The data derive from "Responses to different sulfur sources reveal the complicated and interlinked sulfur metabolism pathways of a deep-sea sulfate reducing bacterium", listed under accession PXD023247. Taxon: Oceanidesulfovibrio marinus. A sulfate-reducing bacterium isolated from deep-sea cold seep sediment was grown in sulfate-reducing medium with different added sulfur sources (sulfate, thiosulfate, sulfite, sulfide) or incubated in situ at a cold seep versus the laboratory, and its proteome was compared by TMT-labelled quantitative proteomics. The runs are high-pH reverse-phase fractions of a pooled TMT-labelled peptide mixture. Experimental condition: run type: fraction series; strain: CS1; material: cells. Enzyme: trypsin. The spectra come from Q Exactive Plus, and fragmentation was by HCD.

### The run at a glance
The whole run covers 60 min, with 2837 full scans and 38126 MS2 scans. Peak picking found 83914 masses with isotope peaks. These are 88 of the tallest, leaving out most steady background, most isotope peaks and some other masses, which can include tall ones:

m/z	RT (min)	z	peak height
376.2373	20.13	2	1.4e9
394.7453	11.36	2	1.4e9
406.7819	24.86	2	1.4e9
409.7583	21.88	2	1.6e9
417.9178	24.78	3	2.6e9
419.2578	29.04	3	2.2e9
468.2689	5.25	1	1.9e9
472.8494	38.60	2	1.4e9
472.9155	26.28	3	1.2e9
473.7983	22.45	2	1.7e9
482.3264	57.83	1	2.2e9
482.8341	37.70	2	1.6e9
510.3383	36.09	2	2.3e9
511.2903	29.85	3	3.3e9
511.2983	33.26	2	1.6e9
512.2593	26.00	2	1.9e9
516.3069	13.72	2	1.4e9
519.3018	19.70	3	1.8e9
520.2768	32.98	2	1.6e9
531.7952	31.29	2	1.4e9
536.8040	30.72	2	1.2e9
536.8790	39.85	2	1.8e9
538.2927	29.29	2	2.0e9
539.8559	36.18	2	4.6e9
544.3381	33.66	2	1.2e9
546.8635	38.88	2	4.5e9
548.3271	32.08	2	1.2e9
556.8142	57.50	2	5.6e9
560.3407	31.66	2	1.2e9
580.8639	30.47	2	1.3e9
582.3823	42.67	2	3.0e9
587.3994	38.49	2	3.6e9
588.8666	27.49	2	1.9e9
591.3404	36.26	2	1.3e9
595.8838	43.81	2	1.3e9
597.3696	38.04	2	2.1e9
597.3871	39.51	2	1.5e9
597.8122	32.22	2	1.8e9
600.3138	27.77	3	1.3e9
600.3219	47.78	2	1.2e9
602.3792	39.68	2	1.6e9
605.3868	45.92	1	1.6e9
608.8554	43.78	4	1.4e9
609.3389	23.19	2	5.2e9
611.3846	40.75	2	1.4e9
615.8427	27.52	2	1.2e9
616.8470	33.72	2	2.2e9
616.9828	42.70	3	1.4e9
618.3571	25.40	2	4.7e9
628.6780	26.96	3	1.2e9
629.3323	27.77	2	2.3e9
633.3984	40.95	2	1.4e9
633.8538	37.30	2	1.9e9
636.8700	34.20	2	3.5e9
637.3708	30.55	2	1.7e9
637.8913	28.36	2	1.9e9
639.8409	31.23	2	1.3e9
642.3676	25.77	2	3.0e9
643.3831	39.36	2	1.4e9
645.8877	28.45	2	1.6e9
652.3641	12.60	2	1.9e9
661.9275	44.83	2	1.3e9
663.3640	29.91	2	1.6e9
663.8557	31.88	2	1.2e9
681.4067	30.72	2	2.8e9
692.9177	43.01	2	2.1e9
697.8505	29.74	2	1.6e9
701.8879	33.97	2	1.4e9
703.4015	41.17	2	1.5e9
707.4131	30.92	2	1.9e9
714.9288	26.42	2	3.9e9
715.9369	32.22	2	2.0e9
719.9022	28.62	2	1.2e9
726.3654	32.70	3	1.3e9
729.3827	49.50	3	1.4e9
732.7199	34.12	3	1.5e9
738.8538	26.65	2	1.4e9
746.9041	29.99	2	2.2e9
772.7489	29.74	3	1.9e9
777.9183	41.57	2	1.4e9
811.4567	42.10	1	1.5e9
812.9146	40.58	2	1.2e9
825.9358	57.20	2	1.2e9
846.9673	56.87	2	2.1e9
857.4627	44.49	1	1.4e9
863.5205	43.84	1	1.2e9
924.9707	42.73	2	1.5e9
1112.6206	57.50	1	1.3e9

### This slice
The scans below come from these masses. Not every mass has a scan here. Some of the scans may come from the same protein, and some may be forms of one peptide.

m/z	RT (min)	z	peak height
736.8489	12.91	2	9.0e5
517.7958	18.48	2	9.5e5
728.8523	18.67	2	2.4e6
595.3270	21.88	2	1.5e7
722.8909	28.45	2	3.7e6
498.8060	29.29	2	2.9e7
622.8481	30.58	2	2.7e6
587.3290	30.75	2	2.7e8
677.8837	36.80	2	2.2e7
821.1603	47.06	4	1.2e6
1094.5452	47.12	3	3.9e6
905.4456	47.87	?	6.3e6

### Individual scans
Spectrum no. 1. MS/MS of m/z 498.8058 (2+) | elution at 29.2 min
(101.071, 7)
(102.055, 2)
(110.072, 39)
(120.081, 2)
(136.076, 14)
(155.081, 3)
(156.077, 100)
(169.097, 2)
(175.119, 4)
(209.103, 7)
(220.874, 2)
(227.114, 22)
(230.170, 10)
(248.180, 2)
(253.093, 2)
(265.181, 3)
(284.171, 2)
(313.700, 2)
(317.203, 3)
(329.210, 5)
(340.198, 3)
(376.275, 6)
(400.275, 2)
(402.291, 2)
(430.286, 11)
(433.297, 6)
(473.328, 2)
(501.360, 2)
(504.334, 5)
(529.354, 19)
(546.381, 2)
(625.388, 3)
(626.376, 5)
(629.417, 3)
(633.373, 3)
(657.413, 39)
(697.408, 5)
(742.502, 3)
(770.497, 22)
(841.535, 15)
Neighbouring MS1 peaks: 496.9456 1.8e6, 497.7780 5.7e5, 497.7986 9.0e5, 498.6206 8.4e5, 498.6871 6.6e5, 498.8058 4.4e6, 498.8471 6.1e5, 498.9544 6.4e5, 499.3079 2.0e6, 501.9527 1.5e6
Assigned peaks:
- y1 +H, 156.08
- y2 +A, 227.11
- y3 +L, 340.20
- b1 +[TMT6plex]-S, 317.20
- b2 +L, 430.29
- b3 +V, 529.35
- b4 +Q, 657.41
- b5 +L, 770.50
- b6 +A, 841.54
- y2-H2O, 209.10
- a2, 402.29
- a3, 501.36
- a4, 629.42
- a5, 742.50
- imm. Q, 101.07
- imm. H, 110.07
- cleaved tag, 230.17
Call: [TMT6plex]-SLVQLAH
Estimated confidence: 0.99
From: YggT family protein (DQK91_12030, A0A6P1ZFV1)

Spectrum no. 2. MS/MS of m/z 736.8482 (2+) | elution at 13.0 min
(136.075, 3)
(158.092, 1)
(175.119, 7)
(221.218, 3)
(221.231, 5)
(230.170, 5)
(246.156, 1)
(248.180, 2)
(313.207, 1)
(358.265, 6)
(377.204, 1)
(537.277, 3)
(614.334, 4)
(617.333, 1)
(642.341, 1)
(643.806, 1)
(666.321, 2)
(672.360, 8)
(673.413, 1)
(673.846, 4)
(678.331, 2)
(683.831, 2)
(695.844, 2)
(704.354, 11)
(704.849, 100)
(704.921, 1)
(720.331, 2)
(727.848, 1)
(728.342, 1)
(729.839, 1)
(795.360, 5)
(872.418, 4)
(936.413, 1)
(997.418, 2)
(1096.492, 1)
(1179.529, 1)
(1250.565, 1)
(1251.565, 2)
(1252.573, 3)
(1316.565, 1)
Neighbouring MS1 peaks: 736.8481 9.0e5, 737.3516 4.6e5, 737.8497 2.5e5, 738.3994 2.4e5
Assigned peaks:
- y1 +R, 175.12
- y2 +A, 246.16
- y4 +YQ, 537.28
- y5 +E, 666.32
- y6 +E, 795.36
- y8 +SD, 997.42
- y9 +V, 1096.49
- b1 +[TMT6plex]-M[Oxidation], 377.20
- b4 +VSD, 678.33
- b6 +EE, 936.41
- y1-NH3, 158.09
- b4-CH4SO, 614.33
- b6-CH4SO, 872.42
- prec-CH4SO++, 704.85
- prec-H2O++, 727.85
- prec-NH3++, 728.34
- imm. Y, 136.08
- cleaved tag, 230.17
Call: [TMT6plex]-M[Oxidation]VSDEEYQAR
Estimated confidence: 0.99
From: AMP-binding protein (E8L03_16670, A0ABX6NLF6)

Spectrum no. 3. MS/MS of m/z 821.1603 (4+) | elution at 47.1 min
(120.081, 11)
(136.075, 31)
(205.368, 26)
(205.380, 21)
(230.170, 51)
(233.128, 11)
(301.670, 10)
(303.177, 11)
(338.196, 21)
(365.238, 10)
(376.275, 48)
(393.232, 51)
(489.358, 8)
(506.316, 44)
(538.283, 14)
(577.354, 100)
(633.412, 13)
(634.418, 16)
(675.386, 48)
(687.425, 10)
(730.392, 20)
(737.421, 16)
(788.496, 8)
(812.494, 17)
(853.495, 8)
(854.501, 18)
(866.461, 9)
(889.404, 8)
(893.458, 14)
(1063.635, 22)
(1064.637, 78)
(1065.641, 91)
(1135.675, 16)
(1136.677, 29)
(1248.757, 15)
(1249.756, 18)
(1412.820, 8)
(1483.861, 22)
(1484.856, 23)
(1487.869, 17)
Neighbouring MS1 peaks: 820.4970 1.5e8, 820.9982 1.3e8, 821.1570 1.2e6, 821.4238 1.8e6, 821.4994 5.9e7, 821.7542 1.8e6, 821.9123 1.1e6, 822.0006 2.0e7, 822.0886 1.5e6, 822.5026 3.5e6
Assigned peaks:
- y1 +K[TMT6plex], 376.28
- y4 +PSD, 675.39
- y4++, 338.20
- b5, 730.39
- b6 +Y, 893.46
- imm. F, 120.08
- imm. Y, 136.08
- cleaved tag, 230.17
Call: [TMT6plex]-NLSADYVTVEPTEASPYYTEFPSDK[TMT6plex]
Estimated confidence: 0.60
From: Type II secretion system protein (DQK91_00625, A0A6P1ZL00), if the peptide is right
Likely also present: [TMT6plex]-YLAPLGYGSIK[TMT6plex] [z=2] - y2 489.36, b2 506.32, b3 577.35, y4 633.41, y6 853.50, y8 1063.64

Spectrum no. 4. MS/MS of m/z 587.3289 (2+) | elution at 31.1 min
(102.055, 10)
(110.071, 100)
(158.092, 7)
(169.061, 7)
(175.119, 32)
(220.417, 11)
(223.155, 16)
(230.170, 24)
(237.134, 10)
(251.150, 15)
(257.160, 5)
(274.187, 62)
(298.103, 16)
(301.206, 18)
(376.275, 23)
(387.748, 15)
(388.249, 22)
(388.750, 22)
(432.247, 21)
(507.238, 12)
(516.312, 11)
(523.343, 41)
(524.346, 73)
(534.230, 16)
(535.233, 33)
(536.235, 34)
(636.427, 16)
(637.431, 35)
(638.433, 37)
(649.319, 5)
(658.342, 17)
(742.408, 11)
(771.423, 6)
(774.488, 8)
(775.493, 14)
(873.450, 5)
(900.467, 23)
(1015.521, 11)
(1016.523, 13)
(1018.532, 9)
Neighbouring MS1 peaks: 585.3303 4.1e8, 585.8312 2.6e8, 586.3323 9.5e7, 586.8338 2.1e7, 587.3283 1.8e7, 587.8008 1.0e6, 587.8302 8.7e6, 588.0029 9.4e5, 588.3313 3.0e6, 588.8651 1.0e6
Assigned peaks:
- y1 +R, 175.12
- y2 +V, 274.19
- y4 +IE, 516.31
- y6 +PE, 742.41
- y7 +M, 873.45
- b1 +[TMT6plex]-A, 301.21
- b2 +M, 432.25
- b4 +PE, 658.34
- b5 +I, 771.42
- b6 +E, 900.47
- y1-NH3, 158.09
- y2-NH3, 257.16
- imm. E, 102.06
- cleaved tag, 230.17
Call: [TMT6plex]-AMPEIEVR
Estimated confidence: 0.99
From: AMP-binding protein (E8L03_16670, A0ABX6NLF6)

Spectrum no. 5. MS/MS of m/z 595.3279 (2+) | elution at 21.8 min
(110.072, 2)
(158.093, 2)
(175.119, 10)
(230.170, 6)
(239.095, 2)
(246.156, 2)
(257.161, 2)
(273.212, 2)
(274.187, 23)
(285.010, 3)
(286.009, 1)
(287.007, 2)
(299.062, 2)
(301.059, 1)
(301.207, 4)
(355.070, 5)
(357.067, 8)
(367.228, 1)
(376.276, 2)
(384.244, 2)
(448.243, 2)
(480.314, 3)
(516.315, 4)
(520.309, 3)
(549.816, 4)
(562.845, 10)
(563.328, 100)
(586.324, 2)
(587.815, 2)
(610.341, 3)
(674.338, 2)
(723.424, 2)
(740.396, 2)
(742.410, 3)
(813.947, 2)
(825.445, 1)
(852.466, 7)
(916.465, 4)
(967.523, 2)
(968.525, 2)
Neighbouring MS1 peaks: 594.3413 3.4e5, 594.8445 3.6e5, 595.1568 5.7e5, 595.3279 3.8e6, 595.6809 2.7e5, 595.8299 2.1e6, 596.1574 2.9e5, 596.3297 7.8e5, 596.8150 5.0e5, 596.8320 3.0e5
Relative to scan 4, the neutral mass is about 16.00 Da heavier. The peaks in common include that scan's b1, y1, y2, y4 and y6. Moved by the same mass: that scan's b2 to 448.24, b4 to 674.34, b6 to 916.47.
Assigned peaks:
- y1 +R, 175.12
- y2 +V, 274.19
- y4 +IE, 516.32
- y6 +PE, 742.41
- b1 +[TMT6plex]-A, 301.21
- b2 +M[Oxidation], 448.24
- b4 +PE, 674.34
- b6 +IE, 916.47
- y1-NH3, 158.09
- y2-NH3, 257.16
- y7-CH4SO, 825.45
- b2-CH4SO, 384.24
- b4-CH4SO, 610.34
- b5-CH4SO, 723.42
- b6-CH4SO, 852.47
- a1, 273.21
- prec-CH4SO++, 563.33
- prec-H2O++, 586.32
- cleaved tag, 230.17
Call: [TMT6plex]-AM[Oxidation]PEIEVR
Estimated confidence: 0.99
From: AMP-binding protein (E8L03_16670, A0ABX6NLF6)

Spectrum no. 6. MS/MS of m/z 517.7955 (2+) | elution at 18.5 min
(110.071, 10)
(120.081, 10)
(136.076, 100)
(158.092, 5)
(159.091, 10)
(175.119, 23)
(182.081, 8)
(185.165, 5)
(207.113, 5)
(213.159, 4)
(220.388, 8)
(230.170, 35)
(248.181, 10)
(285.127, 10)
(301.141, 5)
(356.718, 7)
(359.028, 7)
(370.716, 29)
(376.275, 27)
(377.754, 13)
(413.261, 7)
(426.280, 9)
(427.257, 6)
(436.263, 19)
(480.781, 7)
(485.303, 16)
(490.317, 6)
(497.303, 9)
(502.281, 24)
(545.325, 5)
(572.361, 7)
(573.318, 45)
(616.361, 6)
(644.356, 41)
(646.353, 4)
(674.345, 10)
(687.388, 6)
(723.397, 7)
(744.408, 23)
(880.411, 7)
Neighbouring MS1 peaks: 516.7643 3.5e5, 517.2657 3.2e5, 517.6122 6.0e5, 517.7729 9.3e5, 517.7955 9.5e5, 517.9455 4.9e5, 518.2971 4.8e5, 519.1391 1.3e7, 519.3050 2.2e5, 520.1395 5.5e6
Assigned peaks: -
Call: no reliable match

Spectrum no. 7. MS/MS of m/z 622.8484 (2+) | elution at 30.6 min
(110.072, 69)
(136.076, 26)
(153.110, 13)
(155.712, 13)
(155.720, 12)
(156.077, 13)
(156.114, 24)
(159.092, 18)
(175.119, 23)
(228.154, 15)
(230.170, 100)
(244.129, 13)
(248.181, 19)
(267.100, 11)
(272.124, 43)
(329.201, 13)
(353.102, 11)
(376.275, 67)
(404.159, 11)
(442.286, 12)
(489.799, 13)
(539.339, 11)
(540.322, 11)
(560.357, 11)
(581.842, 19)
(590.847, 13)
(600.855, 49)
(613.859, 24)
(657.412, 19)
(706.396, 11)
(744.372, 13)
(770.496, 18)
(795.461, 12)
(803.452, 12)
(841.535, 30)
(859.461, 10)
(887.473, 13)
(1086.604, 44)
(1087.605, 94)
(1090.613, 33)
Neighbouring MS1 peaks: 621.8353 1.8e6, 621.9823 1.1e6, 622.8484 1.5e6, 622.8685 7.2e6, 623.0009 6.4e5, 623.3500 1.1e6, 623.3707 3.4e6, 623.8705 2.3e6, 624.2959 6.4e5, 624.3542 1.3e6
Compared with scan 1, this peptide measures about 248.09 Da heavier. Recurring here: that scan's b4, b5 and b6. Shifted by that mass: scan 1's y1 to 404.16 (y3 here).
Assigned peaks:
- y2 +TM[Oxidation], 267.10
- y3 +H, 404.16
- b4, 657.41
- b5 +L, 770.50
- b6 +A, 841.54
- b7++ +H, 489.80
- b8++ +T, 540.32
- prec-CH4SO++, 590.85
- imm. H, 110.07
- cleaved tag, 230.17
Call: [TMT6plex]-SLVQLAHTM[Oxidation]
Estimated confidence: 0.99
From: YggT family protein (DQK91_12030, A0A6P1ZFV1)

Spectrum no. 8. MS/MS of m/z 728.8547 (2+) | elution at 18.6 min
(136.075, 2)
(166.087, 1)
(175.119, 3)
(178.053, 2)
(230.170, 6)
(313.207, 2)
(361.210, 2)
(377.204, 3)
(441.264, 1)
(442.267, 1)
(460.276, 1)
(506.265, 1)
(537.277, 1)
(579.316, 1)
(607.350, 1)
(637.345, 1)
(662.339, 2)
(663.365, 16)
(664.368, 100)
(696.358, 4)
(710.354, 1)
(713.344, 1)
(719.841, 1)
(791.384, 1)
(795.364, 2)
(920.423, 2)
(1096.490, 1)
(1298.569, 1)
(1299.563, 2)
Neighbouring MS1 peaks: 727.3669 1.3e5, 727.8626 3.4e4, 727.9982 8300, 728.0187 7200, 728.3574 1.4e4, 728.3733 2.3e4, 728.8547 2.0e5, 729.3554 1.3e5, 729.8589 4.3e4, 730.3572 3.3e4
Relative to scan 2, this peptide measures about 15.99 Da lighter. The peaks in common include scan 2's y1, y4, y6 and y9. Shifted by that mass: scan 2's b1 to 361.21, b4 to 662.34, b6 to 920.42.
Assigned peaks:
- y1 +R, 175.12
- y4 +YQA, 537.28
- y6 +EE, 795.36
- y9 +VSD, 1096.49
- b1 +[TMT6plex]-M, 361.21
- b2 +V, 460.28
- b4 +SD, 662.34
- b5 +E, 791.38
- b6 +E, 920.42
- b2-H2O, 442.27
- prec-H2O++, 719.84
- imm. Y, 136.08
- cleaved tag, 230.17
Call: [TMT6plex]-MVSDEEYQAR
Estimated confidence: 0.90
From: AMP-binding protein (E8L03_16670, A0ABX6NLF6)

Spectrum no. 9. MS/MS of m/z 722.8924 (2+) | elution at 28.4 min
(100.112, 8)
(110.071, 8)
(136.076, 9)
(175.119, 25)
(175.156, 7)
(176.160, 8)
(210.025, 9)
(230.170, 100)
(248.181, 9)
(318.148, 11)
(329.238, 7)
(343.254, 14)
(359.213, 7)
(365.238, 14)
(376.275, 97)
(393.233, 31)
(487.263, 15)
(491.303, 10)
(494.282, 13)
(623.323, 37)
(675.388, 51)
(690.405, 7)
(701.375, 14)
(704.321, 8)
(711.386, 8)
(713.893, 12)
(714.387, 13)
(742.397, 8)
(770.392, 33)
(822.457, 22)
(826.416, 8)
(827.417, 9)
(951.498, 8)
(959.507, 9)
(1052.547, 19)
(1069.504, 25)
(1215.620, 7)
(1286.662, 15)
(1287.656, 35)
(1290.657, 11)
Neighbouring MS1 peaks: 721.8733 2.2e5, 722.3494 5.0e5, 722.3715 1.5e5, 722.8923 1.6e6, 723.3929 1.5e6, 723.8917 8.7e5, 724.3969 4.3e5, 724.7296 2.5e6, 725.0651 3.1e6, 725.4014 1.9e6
Assigned peaks:
- y1 +K[TMT6plex], 376.28
- y2 +D, 491.30
- y4 +PS, 675.39
- y5 +F, 822.46
- y6 +E, 951.50
- y7 +T, 1052.55
- b1 +[TMT6plex]-Y, 393.23
- b2 +T, 494.28
- b3 +E, 623.32
- b4 +F, 770.39
- b7 +PSD, 1069.50
- a1, 365.24
- a4, 742.40
- imm. Y, 136.08
- cleaved tag, 230.17
Call: [TMT6plex]-YTEFPSDK[TMT6plex]
Estimated confidence: 0.99
From: Type II secretion system protein (DQK91_00625, A0A6P1ZL00)

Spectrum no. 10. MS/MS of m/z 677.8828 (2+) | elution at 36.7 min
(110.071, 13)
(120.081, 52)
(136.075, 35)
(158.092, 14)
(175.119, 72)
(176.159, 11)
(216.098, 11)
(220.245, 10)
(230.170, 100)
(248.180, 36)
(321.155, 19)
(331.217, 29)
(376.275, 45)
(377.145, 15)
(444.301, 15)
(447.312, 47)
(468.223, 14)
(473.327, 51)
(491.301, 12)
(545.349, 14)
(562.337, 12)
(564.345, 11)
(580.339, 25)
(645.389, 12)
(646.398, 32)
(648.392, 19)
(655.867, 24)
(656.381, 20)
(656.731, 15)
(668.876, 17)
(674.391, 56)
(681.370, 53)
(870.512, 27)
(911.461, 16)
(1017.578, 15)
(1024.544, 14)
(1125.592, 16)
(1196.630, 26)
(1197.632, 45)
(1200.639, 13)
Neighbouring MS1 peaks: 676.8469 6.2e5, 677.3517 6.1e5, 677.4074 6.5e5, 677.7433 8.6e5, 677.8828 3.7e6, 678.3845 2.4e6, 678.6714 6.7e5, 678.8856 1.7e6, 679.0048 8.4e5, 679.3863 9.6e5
Assigned peaks:
- y1 +R, 175.12
- y5, 681.37
- y7 +TE, 911.46
- y8 +L, 1024.54
- b1 +[TMT6plex]-T, 331.22
- b2 +L, 444.30
- b3 +T, 545.35
- b4 +E, 674.39
- b6 +PV, 870.51
- b7 +F, 1017.58
- y1-NH3, 158.09
- y2-NH3, 321.16
- y3-NH3, 468.22
- b4-H2O, 656.38
- a4, 646.40
- prec-H2O++, 668.88
- imm. F, 120.08
- imm. Y, 136.08
- cleaved tag, 230.17
Call: [TMT6plex]-TLTEPVFYR
Estimated confidence: 0.99
From: YggT family protein (DQK91_12030, A0A6P1ZFV1)

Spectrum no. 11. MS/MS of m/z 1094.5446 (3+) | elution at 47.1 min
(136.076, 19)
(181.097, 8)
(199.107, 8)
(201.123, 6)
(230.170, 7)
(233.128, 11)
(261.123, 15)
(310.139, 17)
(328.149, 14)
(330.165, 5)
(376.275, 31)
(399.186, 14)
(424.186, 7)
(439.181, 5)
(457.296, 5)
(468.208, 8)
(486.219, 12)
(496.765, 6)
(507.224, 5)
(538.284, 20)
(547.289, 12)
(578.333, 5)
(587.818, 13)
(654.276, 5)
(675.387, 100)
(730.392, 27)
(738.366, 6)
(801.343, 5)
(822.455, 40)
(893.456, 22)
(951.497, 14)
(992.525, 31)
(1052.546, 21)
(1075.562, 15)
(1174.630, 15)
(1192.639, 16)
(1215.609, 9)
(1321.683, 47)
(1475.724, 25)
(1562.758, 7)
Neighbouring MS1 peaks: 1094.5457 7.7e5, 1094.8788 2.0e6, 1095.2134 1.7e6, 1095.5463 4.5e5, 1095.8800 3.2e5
Compared with scan 9, this peptide measures about 1836.84 Da heavier. The peaks in common include scan 9's y1, y4, y5, y6 and y7.
Assigned peaks:
- y1 +K[TMT6plex], 376.28
- y3 +SD, 578.33
- y4 +P, 675.39
- y5 +F, 822.46
- y6 +E, 951.50
- y7 +T, 1052.55
- y8 +Y, 1215.61
- y10 +PY, 1475.72
- y10++, 738.37
- y11 +S, 1562.76
- b2 +[TMT6plex]-NL, 457.30
- b5 +SAD, 730.39
- b6 +Y, 893.46
- b7 +V, 992.53
- b9 +TV, 1192.64
- b10 +E, 1321.68
- b8-H2O, 1075.56
- b9-H2O, 1174.63
- int. PT-H2O, 181.10
- int. PT, 199.11
- int. LS, 201.12
- int. PY-CO, 233.13
- int. PY, 261.12
- int. EPT-H2O, 310.14
- int. EPT, 328.15
- int. TVE, 330.17
- int. PTEA, 399.19
- int. PYY, 424.19
- int. PTEAS, 486.22
- int. PYYTE, 654.28
- int. PYYTEF, 801.34
- imm. Y, 136.08
- cleaved tag, 230.17
Call: [TMT6plex]-NLSADYVTVEPTEASPYYTEFPSDK[TMT6plex]
Estimated confidence: 0.99
From: Type II secretion system protein (DQK91_00625, A0A6P1ZL00)

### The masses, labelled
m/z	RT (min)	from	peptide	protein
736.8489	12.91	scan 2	[TMT6plex]-M[Oxidation]VSDEEYQAR	AMP-binding protein (A0ABX6NLF6)
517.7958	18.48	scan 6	unassigned	-
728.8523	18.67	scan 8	[TMT6plex]-MVSDEEYQAR	AMP-binding protein (A0ABX6NLF6)
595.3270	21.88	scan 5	[TMT6plex]-AM[Oxidation]PEIEVR	AMP-binding protein (A0ABX6NLF6)
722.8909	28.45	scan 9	[TMT6plex]-YTEFPSDK[TMT6plex]	Type II secretion system protein (A0A6P1ZL00)
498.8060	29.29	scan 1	[TMT6plex]-SLVQLAH	YggT family protein (A0A6P1ZFV1)
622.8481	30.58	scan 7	[TMT6plex]-SLVQLAHTM[Oxidation]	YggT family protein (A0A6P1ZFV1)
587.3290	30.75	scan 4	[TMT6plex]-AMPEIEVR	AMP-binding protein (A0ABX6NLF6)
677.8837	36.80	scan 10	[TMT6plex]-TLTEPVFYR	YggT family protein (A0A6P1ZFV1)
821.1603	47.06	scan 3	[TMT6plex]-NLSADYVTVEPTEASPYYTEFPSDK[TMT6plex] (uncertain)	Type II secretion system protein (A0A6P1ZL00), if the peptide is right
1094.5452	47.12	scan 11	[TMT6plex]-NLSADYVTVEPTEASPYYTEFPSDK[TMT6plex]	Type II secretion system protein (A0A6P1ZL00)
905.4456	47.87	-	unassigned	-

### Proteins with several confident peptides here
- Scans 1, 7 and 10: 3 peptides of YggT family protein (DQK91_12030, A0A6P1ZFV1). These scans cover residues 49-57 and 91-99 of its 99 residues.
- Scans 2, 4, 5 and 8: 2 peptides of AMP-binding protein (E8L03_16670, A0ABX6NLF6). These scans cover residues 176-185 and 368-375 of its 550 residues.
- Scans 9 and 11: 2 peptides of Type II secretion system protein (DQK91_00625, A0A6P1ZL00). These scans cover residues 120-144 of its 179 residues. Scan 3 may belong here too.